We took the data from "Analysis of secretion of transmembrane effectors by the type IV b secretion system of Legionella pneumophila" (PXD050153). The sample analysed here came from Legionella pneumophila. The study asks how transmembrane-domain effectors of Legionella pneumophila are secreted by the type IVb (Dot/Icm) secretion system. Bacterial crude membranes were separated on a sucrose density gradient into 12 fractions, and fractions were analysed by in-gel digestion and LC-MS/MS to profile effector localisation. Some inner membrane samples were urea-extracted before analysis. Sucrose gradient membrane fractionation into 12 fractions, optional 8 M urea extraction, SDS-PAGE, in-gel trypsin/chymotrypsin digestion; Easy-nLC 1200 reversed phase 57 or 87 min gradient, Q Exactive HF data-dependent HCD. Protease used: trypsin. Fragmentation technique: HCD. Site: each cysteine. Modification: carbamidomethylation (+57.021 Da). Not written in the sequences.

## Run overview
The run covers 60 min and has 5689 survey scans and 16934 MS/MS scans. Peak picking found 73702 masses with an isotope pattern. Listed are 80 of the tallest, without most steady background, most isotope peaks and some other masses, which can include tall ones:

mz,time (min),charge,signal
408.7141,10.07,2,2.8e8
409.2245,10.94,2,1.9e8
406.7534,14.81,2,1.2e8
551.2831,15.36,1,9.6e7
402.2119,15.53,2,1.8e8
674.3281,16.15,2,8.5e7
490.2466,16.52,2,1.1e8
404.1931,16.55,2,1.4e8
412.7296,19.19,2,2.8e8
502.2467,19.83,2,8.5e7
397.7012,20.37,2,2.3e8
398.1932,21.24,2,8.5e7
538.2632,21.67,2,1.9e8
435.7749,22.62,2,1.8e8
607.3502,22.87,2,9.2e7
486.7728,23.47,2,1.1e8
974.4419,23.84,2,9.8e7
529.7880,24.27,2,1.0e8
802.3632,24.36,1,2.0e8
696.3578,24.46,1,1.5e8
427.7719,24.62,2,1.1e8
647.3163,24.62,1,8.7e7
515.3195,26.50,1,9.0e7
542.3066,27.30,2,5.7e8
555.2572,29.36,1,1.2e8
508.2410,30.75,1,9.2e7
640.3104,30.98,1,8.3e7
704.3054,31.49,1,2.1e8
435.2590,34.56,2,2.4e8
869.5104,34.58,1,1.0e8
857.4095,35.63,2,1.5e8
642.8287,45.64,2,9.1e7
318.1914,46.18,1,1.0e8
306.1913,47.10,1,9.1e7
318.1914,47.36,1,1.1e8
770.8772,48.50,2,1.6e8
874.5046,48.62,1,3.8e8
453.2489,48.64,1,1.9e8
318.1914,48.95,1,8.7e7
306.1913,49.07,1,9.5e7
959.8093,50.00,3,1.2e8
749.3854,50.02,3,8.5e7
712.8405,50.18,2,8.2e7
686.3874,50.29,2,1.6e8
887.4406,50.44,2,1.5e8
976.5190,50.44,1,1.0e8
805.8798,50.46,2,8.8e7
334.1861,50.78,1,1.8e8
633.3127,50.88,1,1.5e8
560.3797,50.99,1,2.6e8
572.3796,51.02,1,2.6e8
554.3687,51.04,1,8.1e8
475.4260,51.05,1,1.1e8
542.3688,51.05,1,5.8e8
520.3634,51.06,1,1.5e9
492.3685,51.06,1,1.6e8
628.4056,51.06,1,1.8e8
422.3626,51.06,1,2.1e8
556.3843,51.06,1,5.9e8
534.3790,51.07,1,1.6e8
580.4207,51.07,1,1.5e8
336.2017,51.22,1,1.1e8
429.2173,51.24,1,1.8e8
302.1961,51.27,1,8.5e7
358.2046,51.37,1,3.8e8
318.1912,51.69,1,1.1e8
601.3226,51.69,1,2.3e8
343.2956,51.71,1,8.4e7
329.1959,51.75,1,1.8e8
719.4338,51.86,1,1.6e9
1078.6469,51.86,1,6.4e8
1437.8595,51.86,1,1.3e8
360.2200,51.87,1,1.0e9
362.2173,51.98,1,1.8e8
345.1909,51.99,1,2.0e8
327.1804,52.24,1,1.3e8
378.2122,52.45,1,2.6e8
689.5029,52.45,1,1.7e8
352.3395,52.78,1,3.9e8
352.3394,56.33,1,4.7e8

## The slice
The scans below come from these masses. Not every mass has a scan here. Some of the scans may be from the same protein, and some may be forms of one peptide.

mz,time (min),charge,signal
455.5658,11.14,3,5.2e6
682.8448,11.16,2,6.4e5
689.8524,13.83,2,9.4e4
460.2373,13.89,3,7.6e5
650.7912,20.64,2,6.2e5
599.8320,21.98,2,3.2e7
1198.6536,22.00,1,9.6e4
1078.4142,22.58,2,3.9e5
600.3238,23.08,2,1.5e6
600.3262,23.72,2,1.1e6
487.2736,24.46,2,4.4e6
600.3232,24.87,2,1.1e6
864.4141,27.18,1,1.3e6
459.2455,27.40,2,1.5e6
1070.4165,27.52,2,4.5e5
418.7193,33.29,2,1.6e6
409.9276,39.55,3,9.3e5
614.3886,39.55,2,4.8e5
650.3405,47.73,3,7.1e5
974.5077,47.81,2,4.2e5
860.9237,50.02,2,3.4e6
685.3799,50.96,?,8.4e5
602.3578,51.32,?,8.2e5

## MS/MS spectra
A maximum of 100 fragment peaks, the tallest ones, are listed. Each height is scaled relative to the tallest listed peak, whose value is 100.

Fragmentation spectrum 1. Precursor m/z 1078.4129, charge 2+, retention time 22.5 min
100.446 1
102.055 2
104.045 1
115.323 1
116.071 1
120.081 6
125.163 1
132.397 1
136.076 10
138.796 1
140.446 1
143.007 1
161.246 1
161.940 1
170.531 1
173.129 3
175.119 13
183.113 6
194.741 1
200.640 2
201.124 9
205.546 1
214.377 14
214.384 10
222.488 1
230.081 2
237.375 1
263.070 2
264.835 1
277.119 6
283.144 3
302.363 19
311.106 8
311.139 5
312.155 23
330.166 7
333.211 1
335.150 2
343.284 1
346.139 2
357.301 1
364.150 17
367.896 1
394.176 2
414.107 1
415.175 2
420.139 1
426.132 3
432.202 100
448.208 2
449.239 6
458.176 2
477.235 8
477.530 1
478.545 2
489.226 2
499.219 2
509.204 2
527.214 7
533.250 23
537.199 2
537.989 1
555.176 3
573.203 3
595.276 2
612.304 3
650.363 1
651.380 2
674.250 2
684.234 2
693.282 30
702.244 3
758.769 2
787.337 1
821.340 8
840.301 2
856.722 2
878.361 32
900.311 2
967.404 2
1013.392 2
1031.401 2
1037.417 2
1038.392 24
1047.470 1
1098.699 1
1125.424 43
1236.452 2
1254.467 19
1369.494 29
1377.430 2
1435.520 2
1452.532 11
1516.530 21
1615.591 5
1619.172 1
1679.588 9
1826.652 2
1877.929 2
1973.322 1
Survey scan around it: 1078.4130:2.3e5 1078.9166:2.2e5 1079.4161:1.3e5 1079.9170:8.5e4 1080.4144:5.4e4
Peak annotations: 175.12 y1, 335.15 y2, 432.20 y3, 533.25 y4, 693.28 y5, 821.34 y6, 878.36 y7, 1038.39 y8, 1125.42 y9, 1254.47 y10, 1369.49 y11, 1516.53 y12, 758.77 y12^2, 1679.59 y13, 840.30 y13^2, 1826.65 y14, 201.12 b2, 330.17 b3, 477.24 b4, 787.34 b6, 1031.40 b8, 415.18 y3-17, 1236.45 y10-18, 1452.53 y12-64, 1615.59 y13-64, 183.11 b2-18, 312.16 b3-18, 967.40 b8-64, 1013.39 b8-18, 173.13 a2, 449.24 a4, 263.07 int. M(+15.99)D, 277.12 int. EF, 283.14 int. FY-28, 311.11 int. YM(+15.99), 311.14 int. FY, 346.14 int. SEF-18, 364.15 int. SEF, 426.13 int. YM(+15.99)D, 458.18 int. FYM(+15.99), 527.21 int. SEFY, 555.18 int. YM(+15.99)DE, 573.20 int. FYM(+15.99)D, 102.06 imm E, 120.08 imm F, 136.08 imm Y
Ranked matches: {"ISEFYM(+15.99)DESCGQCTPCR": "firm, 99%"}

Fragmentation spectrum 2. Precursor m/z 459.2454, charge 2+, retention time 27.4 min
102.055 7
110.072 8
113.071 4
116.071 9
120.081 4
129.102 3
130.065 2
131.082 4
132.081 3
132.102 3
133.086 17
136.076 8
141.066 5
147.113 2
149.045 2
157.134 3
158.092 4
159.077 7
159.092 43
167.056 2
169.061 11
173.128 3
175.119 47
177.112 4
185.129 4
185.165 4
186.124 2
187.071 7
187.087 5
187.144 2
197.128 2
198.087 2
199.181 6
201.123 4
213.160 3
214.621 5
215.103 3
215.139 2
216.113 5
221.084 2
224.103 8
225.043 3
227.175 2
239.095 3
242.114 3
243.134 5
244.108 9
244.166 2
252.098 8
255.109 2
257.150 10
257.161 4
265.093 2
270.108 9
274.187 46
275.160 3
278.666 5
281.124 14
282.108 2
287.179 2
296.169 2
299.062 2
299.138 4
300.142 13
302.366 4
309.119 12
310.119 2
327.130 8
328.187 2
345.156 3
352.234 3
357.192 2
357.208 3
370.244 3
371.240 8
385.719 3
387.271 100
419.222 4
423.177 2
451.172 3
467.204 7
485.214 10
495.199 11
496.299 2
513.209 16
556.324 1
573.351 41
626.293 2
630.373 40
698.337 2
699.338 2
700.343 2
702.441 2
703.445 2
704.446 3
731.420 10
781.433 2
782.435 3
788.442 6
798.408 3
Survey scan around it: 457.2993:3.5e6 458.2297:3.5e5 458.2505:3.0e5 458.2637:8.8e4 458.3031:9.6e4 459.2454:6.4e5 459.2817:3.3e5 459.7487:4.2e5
Peak annotations: 175.12 y1, 274.19 y2, 387.27 y3, 573.35 y4, 287.18 y4^2, 630.37 y5, 731.42 y6, 788.44 y7, 187.07 b2, 158.09 y1-17, 257.16 y2-17, 370.24 y3-17, 556.32 y4-17, 278.67 y4-17^2, 357.21 y6-18^2, 385.72 y7-18^2, 169.06 b2-18, 270.11 b3-18, 327.13 b4-18, 513.21 b5-18, 626.29 b6-18, 102.06 a1, 159.08 a2, 185.17 int. LV-28, 213.16 int. LV, 216.11 int. GW-28, 244.11 int. GW, 345.16 int. TGW, 357.19 int. GWL, 159.09 imm W
Ranked matches: {"EGTGWLVR": "firm, 99%"}

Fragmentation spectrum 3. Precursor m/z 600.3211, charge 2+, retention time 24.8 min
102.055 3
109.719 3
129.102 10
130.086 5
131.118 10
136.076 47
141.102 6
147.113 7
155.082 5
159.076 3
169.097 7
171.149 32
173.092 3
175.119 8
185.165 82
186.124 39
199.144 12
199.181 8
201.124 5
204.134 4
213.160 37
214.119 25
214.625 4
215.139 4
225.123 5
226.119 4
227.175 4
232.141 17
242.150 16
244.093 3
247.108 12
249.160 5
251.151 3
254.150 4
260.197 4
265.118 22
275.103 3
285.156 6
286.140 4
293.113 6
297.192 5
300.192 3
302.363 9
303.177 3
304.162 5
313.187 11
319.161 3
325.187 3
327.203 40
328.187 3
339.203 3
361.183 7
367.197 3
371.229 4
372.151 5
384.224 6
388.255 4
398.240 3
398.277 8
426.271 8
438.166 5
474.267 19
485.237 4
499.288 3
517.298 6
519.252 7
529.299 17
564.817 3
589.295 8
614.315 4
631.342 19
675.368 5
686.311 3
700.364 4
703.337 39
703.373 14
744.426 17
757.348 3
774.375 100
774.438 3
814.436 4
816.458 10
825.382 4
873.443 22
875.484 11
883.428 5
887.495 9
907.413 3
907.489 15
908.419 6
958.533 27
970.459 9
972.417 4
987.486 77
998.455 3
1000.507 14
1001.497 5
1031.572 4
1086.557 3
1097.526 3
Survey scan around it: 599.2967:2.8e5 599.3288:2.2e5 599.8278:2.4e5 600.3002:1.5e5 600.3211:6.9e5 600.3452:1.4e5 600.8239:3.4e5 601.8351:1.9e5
Peak annotations: 175.12 y1, 232.14 y2, 361.18 y3, 474.27 y4, 589.30 y5, 703.34 y6, 774.38 y7, 873.44 y8, 987.49 y9, 1086.56 y10, 213.16 b2, 327.20 b3, 426.27 b4, 686.31 y6-17, 757.35 y7-17, 970.46 y9-17, 485.24 y9-18^2, 185.17 a2, 398.28 a4, 186.12 int. VN-28, 214.12 int. VN, 285.16 int. NVA, 313.19 int. VNV, 384.22 int. VNVA, 102.06 imm E
Ranked matches: {"LVNVANN(+0.98)IEGR": "firm, 98%"}

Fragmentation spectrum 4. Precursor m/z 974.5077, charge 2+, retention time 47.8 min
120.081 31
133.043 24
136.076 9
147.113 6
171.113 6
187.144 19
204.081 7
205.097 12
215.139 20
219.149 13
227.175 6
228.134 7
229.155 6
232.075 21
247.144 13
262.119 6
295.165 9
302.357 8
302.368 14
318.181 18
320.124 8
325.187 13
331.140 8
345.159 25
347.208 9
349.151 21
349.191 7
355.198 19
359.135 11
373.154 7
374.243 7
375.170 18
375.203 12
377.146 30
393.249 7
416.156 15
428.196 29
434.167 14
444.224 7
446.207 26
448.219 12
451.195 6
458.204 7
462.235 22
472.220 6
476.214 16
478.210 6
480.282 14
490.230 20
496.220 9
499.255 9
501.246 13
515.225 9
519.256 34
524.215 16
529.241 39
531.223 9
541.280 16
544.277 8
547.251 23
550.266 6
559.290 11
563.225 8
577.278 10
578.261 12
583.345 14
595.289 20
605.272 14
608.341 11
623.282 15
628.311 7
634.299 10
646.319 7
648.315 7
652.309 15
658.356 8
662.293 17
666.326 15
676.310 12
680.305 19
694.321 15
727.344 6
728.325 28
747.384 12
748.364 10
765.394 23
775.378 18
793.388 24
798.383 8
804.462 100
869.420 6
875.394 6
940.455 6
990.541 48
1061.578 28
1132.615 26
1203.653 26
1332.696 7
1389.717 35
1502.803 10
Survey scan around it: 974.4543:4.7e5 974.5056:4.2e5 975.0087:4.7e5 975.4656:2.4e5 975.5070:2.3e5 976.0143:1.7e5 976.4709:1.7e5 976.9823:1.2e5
Peak annotations: 147.11 y1, 393.25 y3, 480.28 y4, 608.34 y5, 804.46 y7, 990.54 y8, 1061.58 y9, 1132.62 y10, 1203.65 y11, 1332.70 y12, 1389.72 y13, 1502.80 y14, 215.14 b2, 375.17 b3, 446.21 b4, 559.29 b5, 229.16 y2-17, 428.20 b4-18, 541.28 b5-18, 727.34 b7-18, 798.38 b8-18, 869.42 b9-18, 940.46 b10-18, 187.14 a2, 325.19 int. PVQ, 345.16 int. ICA, 462.24 int. VQSF, 658.36 int. PVQSFV, 120.08 imm F, 133.04 imm C(cam)
Ranked matches: {"TICALGEAAAWPVQSFVK": "firm, 99%"}

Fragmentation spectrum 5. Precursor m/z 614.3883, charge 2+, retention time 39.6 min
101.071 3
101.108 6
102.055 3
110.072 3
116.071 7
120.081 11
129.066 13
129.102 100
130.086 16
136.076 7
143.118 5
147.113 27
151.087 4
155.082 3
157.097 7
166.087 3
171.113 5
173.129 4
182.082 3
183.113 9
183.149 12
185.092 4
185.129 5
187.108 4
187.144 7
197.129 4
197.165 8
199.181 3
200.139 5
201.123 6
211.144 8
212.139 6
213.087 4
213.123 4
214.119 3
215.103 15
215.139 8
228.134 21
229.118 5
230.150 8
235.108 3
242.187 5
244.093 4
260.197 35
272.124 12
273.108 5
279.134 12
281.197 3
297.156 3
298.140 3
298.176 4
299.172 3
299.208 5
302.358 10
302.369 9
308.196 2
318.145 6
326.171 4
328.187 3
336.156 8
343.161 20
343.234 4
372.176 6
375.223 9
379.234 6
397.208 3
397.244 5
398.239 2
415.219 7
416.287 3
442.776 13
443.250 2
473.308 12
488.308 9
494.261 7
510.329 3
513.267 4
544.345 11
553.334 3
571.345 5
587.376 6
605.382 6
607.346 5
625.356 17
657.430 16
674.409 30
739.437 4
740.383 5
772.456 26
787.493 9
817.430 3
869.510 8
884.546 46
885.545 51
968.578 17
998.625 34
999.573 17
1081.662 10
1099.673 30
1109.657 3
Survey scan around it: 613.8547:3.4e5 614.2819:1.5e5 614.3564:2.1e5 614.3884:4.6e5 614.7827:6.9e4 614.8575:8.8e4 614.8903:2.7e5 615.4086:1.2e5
Peak annotations: 147.11 y1, 260.20 y2, 416.29 y4, 473.31 y5, 544.35 y6, 657.43 y7, 772.46 y8, 885.55 y9, 998.63 y10, 1099.67 y11, 230.15 b2, 343.23 b3, 571.35 b5, 869.51 b9, 968.58 b10, 1081.66 b11, 129.10 y1-18, 130.09 y1-17, 242.19 y2-18, 212.14 b2-18, 213.12 b2-17, 553.33 b5-18, 398.24 b8-17^2, 101.11 a1, 605.38 precursor-18^2, 214.12 int. GGV, 299.17 int. LAGG, 443.25 int. TLLD
Ranked matches: {"KTLLDLAGGVIK": "firm, 99%"}

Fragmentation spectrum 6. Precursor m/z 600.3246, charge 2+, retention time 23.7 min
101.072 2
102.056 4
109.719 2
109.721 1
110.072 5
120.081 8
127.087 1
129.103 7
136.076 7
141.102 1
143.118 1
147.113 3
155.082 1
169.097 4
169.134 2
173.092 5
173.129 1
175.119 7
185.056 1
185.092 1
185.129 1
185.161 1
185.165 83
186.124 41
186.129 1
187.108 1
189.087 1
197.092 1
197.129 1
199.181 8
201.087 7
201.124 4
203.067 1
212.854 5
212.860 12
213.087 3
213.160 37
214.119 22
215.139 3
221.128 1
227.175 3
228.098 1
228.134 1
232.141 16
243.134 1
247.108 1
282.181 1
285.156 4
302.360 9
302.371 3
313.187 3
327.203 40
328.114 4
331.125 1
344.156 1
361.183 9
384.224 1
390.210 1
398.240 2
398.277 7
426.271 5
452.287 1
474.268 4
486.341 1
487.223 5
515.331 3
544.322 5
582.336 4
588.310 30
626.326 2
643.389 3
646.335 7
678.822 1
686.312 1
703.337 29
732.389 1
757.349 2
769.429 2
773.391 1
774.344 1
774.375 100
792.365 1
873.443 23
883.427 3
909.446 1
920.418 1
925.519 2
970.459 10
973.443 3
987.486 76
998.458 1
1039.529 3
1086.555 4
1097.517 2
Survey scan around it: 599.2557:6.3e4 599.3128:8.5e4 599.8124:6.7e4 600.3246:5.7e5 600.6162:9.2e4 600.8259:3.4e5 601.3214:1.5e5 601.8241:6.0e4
Same precursor as scan 3. A modification may sit on another residue here, which would move the fragments between the two sites. The peaks in common include that scan's y2, y3, y4, y6, y7, y8, y9 and y10.
Peak annotations: 175.12 y1, 232.14 y2, 361.18 y3, 474.27 y4, 588.31 y5, 703.34 y6, 774.38 y7, 873.44 y8, 987.49 y9, 1086.56 y10, 213.16 b2, 327.20 b3, 426.27 b4, 344.16 y3-17, 686.31 y6-17, 757.35 y7-17, 970.46 y9-17, 185.17 a2, 398.28 a4, 186.12 int. VN-28, 214.12 int. VN, 215.14 int. IE-28, 228.13 int. NI, 243.13 int. IE, 285.16 int. NVA, 313.19 int. VNV, 384.22 int. VNVA, 102.06 imm E
Ranked matches: {"LVNVAN(+0.98)NIEGR": "firm, 98%"}

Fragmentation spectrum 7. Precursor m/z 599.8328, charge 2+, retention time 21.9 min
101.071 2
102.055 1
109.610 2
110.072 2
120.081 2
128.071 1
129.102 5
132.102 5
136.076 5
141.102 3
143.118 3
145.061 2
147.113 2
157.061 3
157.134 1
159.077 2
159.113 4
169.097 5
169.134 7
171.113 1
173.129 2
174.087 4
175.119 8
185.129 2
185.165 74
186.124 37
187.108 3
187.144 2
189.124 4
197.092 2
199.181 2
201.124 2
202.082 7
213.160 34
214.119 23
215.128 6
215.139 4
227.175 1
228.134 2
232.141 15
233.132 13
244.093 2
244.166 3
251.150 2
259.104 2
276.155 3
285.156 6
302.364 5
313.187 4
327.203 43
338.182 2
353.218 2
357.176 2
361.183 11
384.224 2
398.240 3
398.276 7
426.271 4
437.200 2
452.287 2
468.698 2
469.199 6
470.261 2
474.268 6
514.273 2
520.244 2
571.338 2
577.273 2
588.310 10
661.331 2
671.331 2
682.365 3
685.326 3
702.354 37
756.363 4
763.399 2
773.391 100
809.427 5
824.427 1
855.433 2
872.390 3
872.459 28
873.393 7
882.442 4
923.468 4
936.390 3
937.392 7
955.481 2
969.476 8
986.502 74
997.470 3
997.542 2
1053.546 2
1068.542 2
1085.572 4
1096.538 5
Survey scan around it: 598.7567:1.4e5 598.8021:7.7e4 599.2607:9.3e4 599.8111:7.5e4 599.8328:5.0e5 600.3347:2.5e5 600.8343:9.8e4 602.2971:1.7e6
Compared with scan 3, the neutral mass is about 0.98 Da lighter. The peaks in common include scan 3's b2, b3, b4, y1, y2, y3 and y4. Moved by the same mass: that scan's y5 to 588.31, y6 to 702.35, y7 to 773.39, y8 to 872.46, y9 to 986.50.
Peak annotations: 175.12 y1, 232.14 y2, 361.18 y3, 474.27 y4, 588.31 y5, 702.35 y6, 773.39 y7, 872.46 y8, 986.50 y9, 1085.57 y10, 213.16 b2, 327.20 b3, 426.27 b4, 685.33 y6-17, 756.36 y7-17, 855.43 y8-17, 969.48 y9-17, 1068.54 y10-17, 185.17 a2, 398.28 a4, 143.12 int. VA-28, 171.11 int. VA, 186.12 int. VN-28, 214.12 int. VN, 228.13 int. NI, 285.16 int. NVA, 313.19 int. VNV, 357.18 int. NIE, 384.22 int. VNVA, 102.06 imm E
Ranked matches: {"LVNVANNIEGR": "firm, 99%"}

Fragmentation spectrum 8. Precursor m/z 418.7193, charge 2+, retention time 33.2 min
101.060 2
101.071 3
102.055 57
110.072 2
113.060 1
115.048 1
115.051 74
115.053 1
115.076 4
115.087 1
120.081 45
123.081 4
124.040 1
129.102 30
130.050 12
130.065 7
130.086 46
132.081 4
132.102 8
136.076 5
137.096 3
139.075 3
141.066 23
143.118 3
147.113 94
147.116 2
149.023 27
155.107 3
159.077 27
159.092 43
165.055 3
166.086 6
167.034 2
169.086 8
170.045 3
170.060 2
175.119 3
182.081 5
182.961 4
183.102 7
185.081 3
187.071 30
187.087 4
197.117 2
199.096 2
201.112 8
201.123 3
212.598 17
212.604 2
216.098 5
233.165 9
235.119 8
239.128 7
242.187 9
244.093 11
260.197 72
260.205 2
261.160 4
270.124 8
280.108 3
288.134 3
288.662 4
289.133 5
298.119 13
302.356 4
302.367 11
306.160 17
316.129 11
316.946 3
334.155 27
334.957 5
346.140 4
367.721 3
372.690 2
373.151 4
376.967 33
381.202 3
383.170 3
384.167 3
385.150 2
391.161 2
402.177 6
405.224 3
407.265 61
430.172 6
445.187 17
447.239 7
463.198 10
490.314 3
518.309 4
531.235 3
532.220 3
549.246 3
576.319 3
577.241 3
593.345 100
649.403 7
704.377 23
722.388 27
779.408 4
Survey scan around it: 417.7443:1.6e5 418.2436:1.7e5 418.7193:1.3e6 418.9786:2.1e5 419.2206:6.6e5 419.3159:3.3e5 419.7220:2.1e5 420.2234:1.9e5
Peak annotations: 147.11 y1, 260.20 y2, 407.27 y3, 593.35 y4, 722.39 y5, 779.41 y6, 115.05 b2, 244.09 b3, 430.17 b4, 577.24 b5, 129.10 y1-18, 130.09 y1-17, 242.19 y2-18, 576.32 y4-17, 288.66 y4-17^2, 704.38 y5-18, 381.20 y6-18^2, 216.10 a3, 402.18 a4, 549.25 a5, 159.08 int. GE-28, 187.07 int. GE, 233.17 int. FL-28, 261.16 int. FL, 288.13 int. EW-28, 298.12 int. EW-18, 306.16 int. WF-28, 316.13 int. EW, 334.16 int. WF, 373.15 int. GEW, 445.19 int. EWF-18, 447.24 int. WFL, 463.20 int. EWF, 102.06 imm E, 120.08 imm F, 159.09 imm W
Ranked matches: {"GGEWFLK": "firm, 99%"}

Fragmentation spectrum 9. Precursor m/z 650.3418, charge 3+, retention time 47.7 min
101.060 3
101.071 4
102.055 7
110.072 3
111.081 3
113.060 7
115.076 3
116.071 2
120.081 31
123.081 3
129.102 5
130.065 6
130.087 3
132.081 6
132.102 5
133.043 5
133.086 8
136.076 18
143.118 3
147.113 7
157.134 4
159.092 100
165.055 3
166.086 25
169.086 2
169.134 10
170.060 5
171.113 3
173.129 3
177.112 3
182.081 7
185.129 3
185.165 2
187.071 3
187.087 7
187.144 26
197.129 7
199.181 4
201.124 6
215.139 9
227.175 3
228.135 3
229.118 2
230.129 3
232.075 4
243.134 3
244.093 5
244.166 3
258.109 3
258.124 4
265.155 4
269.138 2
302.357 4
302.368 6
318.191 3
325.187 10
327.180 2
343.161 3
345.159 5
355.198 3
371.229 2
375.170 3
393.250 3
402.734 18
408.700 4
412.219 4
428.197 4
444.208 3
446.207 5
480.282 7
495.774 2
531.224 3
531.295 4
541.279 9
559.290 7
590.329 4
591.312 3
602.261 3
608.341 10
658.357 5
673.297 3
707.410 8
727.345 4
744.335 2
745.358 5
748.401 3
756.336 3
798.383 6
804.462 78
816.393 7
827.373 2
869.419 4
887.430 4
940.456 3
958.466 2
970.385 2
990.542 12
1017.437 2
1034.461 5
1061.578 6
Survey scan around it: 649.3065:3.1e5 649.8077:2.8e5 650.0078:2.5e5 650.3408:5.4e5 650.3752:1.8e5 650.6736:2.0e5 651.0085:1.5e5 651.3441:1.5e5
Peak annotations: 147.11 y1, 393.25 y3, 197.13 y3^2, 480.28 y4, 608.34 y5, 707.41 y6, 804.46 y7, 402.73 y7^2, 990.54 y8, 495.77 y8^2, 1061.58 y9, 531.30 y9^2, 215.14 b2, 375.17 b3, 446.21 b4, 559.29 b5, 745.36 b7, 816.39 b8, 887.43 b9, 958.47 b10, 129.10 y1-18, 130.09 y1-17, 590.33 y5-18, 591.31 y5-17, 428.20 b4-18, 541.28 b5-18, 727.35 b7-18, 798.38 b8-18, 869.42 b9-18, 940.46 b10-18, 187.14 a2, 143.12 int. LG-28, 157.13 int. AL-28, 171.11 int. LG, 185.13 int. AL, 187.07 int. GE, 228.14 int. VQ, 230.13 int. AW-28, 232.08 int. CA, 258.11 int. GEA, 258.12 int. AW, 325.19 int. PVQ, 343.16 int. EAAA, 345.16 int. ICA, 412.22 int. PVQS, 658.36 int. PVQSFV, 101.07 imm Q, 102.06 imm E, 120.08 imm F, 133.04 imm C(cam), 159.09 imm W
Ranked matches: {"TICALGEAAAWPVQSFVK with an M+1 precursor": "firm, 99%"}

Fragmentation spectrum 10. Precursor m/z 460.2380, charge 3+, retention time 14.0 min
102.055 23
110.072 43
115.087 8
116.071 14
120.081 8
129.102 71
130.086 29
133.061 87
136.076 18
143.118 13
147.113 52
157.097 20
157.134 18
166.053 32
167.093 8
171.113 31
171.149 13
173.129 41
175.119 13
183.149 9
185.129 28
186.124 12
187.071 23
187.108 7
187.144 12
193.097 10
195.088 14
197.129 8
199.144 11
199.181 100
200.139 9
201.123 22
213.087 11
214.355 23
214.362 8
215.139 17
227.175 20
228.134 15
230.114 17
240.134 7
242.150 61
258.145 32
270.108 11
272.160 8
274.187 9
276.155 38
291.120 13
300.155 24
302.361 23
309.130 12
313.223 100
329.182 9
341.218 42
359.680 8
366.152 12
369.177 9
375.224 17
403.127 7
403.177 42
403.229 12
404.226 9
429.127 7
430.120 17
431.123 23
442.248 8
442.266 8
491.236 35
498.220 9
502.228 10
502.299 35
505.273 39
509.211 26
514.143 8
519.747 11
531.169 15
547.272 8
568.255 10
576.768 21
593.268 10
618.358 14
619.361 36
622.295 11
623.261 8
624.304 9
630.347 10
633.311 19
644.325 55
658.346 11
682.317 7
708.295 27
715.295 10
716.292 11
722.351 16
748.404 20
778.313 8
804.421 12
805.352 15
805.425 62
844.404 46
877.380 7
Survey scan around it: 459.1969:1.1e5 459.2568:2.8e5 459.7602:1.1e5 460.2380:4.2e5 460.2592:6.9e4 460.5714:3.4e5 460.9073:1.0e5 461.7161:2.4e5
Peak annotations: 147.11 y1, 276.16 y2, 375.22 y3, 547.27 y5, 644.33 y6, 844.40 y8, 491.24 y9^2, 519.75 y10^2, 576.77 y11^2, 633.31 y12^2, 227.18 b2, 341.22 b3, 129.10 y1-18, 130.09 y1-17, 258.15 y2-18, 568.26 y11-17^2, 624.30 y12-18^2, 359.68 b7-17^2, 199.18 a2, 313.22 a3, 270.11 int. PGD, 309.13 int. NGH, 366.15 int. NGHG, 369.18 int. PGDV, 498.22 int. PGDVE, 102.06 imm E, 110.07 imm H
Ranked matches: {"IINGHGE(+14.02)PGDVEK": "good, 90%"}

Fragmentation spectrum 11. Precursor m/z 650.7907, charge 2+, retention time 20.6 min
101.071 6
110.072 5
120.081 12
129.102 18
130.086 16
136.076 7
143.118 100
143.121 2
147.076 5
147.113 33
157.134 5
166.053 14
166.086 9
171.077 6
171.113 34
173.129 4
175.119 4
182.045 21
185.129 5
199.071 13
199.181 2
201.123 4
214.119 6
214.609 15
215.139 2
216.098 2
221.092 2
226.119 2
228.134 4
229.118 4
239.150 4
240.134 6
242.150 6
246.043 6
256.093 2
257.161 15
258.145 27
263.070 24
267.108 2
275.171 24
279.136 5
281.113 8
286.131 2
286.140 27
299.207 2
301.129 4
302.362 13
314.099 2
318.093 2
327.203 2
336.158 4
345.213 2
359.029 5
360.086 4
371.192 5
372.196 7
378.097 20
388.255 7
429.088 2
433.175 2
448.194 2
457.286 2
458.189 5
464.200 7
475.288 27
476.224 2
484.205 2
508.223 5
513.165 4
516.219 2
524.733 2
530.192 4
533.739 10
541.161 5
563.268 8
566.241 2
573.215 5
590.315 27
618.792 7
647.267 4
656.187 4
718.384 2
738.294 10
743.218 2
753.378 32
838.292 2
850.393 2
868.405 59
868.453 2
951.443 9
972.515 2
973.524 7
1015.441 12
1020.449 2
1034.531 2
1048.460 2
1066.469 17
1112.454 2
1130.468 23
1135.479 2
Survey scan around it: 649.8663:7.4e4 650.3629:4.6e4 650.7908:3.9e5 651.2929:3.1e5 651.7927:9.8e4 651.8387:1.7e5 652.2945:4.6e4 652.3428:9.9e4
Peak annotations: 147.11 y1, 275.17 y2, 388.26 y3, 475.29 y4, 590.32 y5, 753.38 y6, 868.41 y7, 1015.44 y8, 508.22 y8^2, 1130.47 y9, 171.11 b2, 286.14 b3, 433.18 b4, 129.10 y1-18, 130.09 y1-17, 257.16 y2-18, 850.39 y7-18, 951.44 y8-64, 476.22 y8-64^2, 1066.47 y9-64, 1112.45 y9-18, 484.21 b5-64, 530.19 b5-18, 647.27 b6-64, 143.12 a2, 258.15 a3, 618.79 precursor-64^2, 173.13 int. SI-28, 201.12 int. SI, 229.12 int. LD, 242.15 int. IQ, 263.07 int. DM(+15.99), 378.10 int. DM(+15.99)D, 541.16 int. DM(+15.99)DY, 101.07 imm Q, 136.08 imm Y
Ranked matches: {"GLDM(+15.99)DYDSIQK": "firm, 99%"}

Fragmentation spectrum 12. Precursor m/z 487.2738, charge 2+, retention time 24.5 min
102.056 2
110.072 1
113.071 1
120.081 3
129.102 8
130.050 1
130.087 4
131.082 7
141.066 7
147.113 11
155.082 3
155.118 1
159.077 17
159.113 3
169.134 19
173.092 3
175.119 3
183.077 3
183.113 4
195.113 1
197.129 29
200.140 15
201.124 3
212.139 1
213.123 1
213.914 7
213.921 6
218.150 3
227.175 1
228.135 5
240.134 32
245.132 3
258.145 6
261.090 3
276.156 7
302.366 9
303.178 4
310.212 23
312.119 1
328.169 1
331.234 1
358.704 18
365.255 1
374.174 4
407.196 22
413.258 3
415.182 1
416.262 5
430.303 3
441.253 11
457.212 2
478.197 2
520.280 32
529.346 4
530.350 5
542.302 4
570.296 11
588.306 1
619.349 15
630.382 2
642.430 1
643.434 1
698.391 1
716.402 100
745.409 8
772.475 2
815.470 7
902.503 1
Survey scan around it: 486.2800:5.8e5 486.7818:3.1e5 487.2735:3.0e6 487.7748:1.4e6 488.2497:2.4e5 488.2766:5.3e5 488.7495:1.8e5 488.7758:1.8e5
Peak annotations: 147.11 y1, 276.16 y2, 407.20 y3, 520.28 y4, 619.35 y5, 716.40 y6, 358.70 y6^2, 815.47 y7, 902.50 y8, 159.08 b2, 258.15 b3, 698.39 b7, 129.10 y1-18, 130.09 y1-17, 141.07 b2-18, 240.13 b3-18, 131.08 a2, 169.13 int. VP-28, 197.13 int. VP, 245.13 int. IM, 261.09 int. ME, 310.21 int. PVI, 374.17 int. IME, 441.25 int. PVIM, 570.30 int. PVIME, 102.06 imm E
Ranked matches: {"ASVPVIMEK": "firm, 99%"}

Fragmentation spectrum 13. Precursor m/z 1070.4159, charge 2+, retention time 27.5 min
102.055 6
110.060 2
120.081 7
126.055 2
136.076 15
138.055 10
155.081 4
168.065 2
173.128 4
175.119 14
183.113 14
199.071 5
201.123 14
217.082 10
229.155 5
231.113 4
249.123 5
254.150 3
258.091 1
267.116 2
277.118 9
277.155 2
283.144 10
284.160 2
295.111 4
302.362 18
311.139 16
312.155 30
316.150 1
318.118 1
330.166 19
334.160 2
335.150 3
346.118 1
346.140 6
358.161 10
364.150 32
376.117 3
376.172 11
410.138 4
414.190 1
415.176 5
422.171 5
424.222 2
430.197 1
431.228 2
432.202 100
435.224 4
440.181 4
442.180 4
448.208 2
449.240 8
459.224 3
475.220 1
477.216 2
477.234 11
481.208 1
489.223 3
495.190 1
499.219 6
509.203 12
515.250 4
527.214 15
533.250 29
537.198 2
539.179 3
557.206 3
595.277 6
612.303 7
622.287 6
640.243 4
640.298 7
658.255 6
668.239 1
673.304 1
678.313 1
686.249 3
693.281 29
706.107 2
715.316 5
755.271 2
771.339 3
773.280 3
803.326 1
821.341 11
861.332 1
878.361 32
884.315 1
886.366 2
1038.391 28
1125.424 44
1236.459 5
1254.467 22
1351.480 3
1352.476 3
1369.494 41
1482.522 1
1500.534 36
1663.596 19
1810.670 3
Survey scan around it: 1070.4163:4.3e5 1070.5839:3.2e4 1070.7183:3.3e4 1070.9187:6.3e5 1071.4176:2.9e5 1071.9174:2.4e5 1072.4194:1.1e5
Relative to scan 1, this peptide measures about 15.99 Da lighter. Shared peaks include scan 1's y4, y5, y6, y7, y8, y9, y10 and y11. Moved by the same mass: that scan's b6 to 771.34, y12 to 1500.53, y13 to 1663.60, y14 to 1810.67.
Peak annotations: 175.12 y1, 335.15 y2, 432.20 y3, 533.25 y4, 693.28 y5, 821.34 y6, 878.36 y7, 1038.39 y8, 1125.42 y9, 1254.47 y10, 1369.49 y11, 1500.53 y12, 1663.60 y13, 1810.67 y14, 201.12 b2, 330.17 b3, 477.23 b4, 640.30 b5, 771.34 b6, 886.37 b7, 414.19 y3-18, 415.18 y3-17, 803.33 y6-18, 861.33 y7-17, 1236.46 y10-18, 1351.48 y11-18, 1352.48 y11-17, 1482.52 y12-18, 183.11 b2-18, 312.16 b3-18, 459.22 b4-18, 622.29 b5-18, 173.13 a2, 449.24 a4, 612.30 a5, 199.07 int. SE-18, 217.08 int. SE, 249.12 int. EF-28, 258.09 int. PC, 267.12 int. YM-28, 277.12 int. EF, 283.14 int. FY-28, 295.11 int. YM, 311.14 int. FY, 346.12 int. CGQ, 346.14 int. SEF-18, 364.15 int. SEF, 376.12 int. MDE, 410.14 int. YMD, 422.17 int. EFY-18, 440.18 int. EFY, 442.18 int. FYM, 527.21 int. SEFY, 539.18 int. YMDE, 557.21 int. FYMD, 102.06 imm E, 120.08 imm F, 136.08 imm Y
Ranked matches: {"ISEFYMDESCGQCTPCR": "firm, 99%"}

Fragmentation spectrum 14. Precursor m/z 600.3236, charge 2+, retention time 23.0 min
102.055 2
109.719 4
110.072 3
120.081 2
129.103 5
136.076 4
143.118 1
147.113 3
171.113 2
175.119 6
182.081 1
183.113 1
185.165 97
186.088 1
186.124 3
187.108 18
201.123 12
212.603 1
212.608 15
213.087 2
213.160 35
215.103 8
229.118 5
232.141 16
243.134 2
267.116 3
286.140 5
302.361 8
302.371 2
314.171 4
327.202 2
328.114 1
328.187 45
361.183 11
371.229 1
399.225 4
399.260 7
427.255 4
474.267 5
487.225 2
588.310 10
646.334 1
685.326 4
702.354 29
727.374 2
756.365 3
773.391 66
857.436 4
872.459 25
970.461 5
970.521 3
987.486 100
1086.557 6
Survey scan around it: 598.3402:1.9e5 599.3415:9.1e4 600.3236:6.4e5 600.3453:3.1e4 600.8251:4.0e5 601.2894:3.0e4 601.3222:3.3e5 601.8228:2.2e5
Same precursor as scan 6. A modification may sit on another residue here, which would move the fragments between the two sites. Shared peaks include that scan's b2, y1, y2, y3, y4, y5, y9 and y10.
Peak annotations: 175.12 y1, 232.14 y2, 361.18 y3, 474.27 y4, 588.31 y5, 702.35 y6, 773.39 y7, 872.46 y8, 987.49 y9, 1086.56 y10, 213.16 b2, 328.19 b3, 427.26 b4, 685.33 y6-17, 756.37 y7-17, 970.46 y9-17, 185.17 a2, 399.26 a4, 143.12 int. VA-28, 171.11 int. VA, 186.09 int. AN, 187.11 int. VN(+0.98)-28, 215.10 int. VN(+0.98), 243.13 int. IE, 286.14 int. N(+0.98)VA, 314.17 int. VN(+0.98)V, 102.06 imm E
Ranked matches: {"LVN(+0.98)VANNIEGR": "firm, 99%"}

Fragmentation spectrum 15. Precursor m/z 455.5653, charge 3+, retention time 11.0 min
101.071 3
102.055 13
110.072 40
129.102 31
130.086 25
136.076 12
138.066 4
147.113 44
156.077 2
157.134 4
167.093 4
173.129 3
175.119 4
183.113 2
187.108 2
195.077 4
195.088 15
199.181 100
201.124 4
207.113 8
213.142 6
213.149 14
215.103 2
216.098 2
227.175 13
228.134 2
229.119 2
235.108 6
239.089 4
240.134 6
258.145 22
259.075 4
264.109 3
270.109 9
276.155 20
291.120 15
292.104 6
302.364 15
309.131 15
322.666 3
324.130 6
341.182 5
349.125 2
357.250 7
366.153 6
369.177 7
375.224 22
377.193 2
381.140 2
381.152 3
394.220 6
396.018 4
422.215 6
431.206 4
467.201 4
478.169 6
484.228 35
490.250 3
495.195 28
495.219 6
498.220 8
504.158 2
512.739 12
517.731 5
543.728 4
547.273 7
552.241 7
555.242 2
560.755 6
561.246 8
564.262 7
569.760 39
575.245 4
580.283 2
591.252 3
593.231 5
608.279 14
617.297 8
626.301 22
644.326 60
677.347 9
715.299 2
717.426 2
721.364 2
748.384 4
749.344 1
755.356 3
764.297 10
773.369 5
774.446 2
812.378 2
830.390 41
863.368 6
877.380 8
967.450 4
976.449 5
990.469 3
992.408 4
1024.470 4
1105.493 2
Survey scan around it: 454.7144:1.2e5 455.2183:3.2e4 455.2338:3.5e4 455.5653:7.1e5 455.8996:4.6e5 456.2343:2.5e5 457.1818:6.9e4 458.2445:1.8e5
Compared with scan 10, this peptide measures about 14.02 Da lighter. The peaks in common include that scan's b2, y1, y2, y3, y5 and y6. Shifted by that mass, divided by the ion's charge: that scan's y8 to 830.39, y9^2 to 484.23, y10^2 to 512.74, y11^2 to 569.76, y12^2 to 626.30.
Peak annotations: 147.11 y1, 276.16 y2, 375.22 y3, 490.25 y4, 547.27 y5, 644.33 y6, 322.67 y6^2, 773.37 y7, 830.39 y8, 967.45 y9, 484.23 y9^2, 1024.47 y10, 512.74 y10^2, 569.76 y11^2, 626.30 y12^2, 227.18 b2, 721.36 b7, 990.47 b10, 129.10 y1-18, 130.09 y1-17, 258.15 y2-18, 755.36 y7-18, 812.38 y8-18, 560.76 y11-18^2, 561.25 y11-17^2, 617.30 y12-18^2, 199.18 a2, 167.09 int. GH-28, 187.11 int. DV-28, 195.09 int. GH, 201.12 int. VE-28, 215.10 int. DV, 228.13 int. IN, 229.12 int. VE, 270.11 int. PGD, 309.13 int. NGH, 324.13 int. HGE, 366.15 int. NGHG, 369.18 int. PGDV, 381.15 int. GHGE, 422.22 int. INGH, 498.22 int. PGDVE, 102.06 imm E, 110.07 imm H
Ranked matches: {"IINGHGEPGDVEK": "firm, 99%"}

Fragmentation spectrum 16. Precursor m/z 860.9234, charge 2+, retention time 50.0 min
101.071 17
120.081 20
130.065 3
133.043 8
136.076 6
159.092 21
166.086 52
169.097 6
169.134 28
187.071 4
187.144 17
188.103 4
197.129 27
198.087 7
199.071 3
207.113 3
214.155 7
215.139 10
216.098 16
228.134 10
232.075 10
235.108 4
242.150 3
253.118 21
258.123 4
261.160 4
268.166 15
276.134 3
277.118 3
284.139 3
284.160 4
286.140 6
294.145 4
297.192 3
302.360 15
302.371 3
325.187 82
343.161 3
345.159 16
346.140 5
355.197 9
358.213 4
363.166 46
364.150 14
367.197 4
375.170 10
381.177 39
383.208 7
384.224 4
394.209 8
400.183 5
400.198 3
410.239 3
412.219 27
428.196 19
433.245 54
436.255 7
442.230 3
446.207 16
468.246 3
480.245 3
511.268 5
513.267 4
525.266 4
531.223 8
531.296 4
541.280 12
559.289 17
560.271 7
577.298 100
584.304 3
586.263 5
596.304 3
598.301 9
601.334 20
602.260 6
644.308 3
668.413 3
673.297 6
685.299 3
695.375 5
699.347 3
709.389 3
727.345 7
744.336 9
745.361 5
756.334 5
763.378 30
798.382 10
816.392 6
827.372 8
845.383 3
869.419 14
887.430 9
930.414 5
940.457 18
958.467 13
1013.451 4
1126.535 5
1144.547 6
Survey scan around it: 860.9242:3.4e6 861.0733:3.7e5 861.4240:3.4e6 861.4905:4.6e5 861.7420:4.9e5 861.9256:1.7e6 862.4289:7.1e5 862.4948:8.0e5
Relative to scan 4, the neutral mass is about 227.17 Da lighter. Shared peaks include that scan's b2, b3, b4 and b5. Moved by the same mass: that scan's y3 to 166.09 (y1 here), y4 to 253.12 (y2 here), y5 to 381.18 (y3 here), y7 to 577.30 (y5 here), y8 to 763.38 (y6 here).
Peak annotations: 166.09 y1, 253.12 y2, 381.18 y3, 480.25 y4, 577.30 y5, 763.38 y6, 215.14 b2, 375.17 b3, 446.21 b4, 559.29 b5, 745.36 b7, 816.39 b8, 887.43 b9, 958.47 b10, 1144.55 b11, 235.11 y2-18, 363.17 y3-18, 364.15 y3-17, 560.27 y5-17, 197.13 b2-18, 428.20 b4-18, 541.28 b5-18, 598.30 b6-18, 727.35 b7-18, 798.38 b8-18, 869.42 b9-18, 940.46 b10-18, 1126.54 b11-18, 187.14 a2, 531.30 a5, 187.07 int. GE, 188.10 int. QS-28, 198.09 int. QS-18, 216.10 int. QS, 228.13 int. VQ, 232.08 int. CA, 242.15 int. ALG, 258.12 int. AW, 284.14 int. WP, 325.19 int. PVQ, 343.16 int. EAAA, 345.16 int. ICA, 383.21 int. WPV, 400.20 int. AAAW, 412.22 int. PVQS, 511.27 int. WPVQ, 101.07 imm Q, 120.08 imm F, 133.04 imm C(cam), 159.09 imm W
Ranked matches: {"TICALGEAAAWPVQSF": "firm, 99%"}

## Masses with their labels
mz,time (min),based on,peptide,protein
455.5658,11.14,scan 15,IINGHGEPGDVEK,nuoF
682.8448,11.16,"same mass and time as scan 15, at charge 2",IINGHGEPGDVEK,nuoF
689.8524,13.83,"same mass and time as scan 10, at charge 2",IINGHGE(+14.02)PGDVEK,nuoF
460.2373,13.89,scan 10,IINGHGE(+14.02)PGDVEK,nuoF
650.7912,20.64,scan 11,GLDM(+15.99)DYDSIQK,nuoF
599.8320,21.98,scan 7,LVNVANNIEGR,nuoF
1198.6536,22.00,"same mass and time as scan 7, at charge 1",LVNVANNIEGR,nuoF
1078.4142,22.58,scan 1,ISEFYM(+15.99)DESCGQCTPCR,nuoF
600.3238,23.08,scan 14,LVN(+0.98)VANNIEGR,nuoF
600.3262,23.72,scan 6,LVNVAN(+0.98)NIEGR,nuoF
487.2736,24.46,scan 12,ASVPVIMEK,nuoF
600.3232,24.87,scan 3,LVNVANN(+0.98)IEGR,nuoF
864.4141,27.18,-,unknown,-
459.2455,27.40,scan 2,EGTGWLVR,nuoF
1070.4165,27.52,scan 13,ISEFYMDESCGQCTPCR,nuoF
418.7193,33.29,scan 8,GGEWFLK,nuoF
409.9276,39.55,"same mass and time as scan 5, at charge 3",KTLLDLAGGVIK,nuoF
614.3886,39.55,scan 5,KTLLDLAGGVIK,nuoF
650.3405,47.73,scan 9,TICALGEAAAWPVQSFVK with an M+1 precursor,nuoF
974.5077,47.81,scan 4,TICALGEAAAWPVQSFVK,nuoF
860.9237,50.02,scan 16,TICALGEAAAWPVQSF,nuoF
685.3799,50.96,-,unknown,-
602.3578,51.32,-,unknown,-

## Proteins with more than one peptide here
- Scans 1, 2, 3, 4, 5, 6, 7, 8, 9, 10, 11, 12, 13, 14, 15 and 16: 10 peptides of NADH-quinone oxidoreductase subunit F (nuoF, A0AAN5PGK9). These scans cover residues 220-235, 268-279, 303-313, 339-363 and 368-409 of its 428 residues.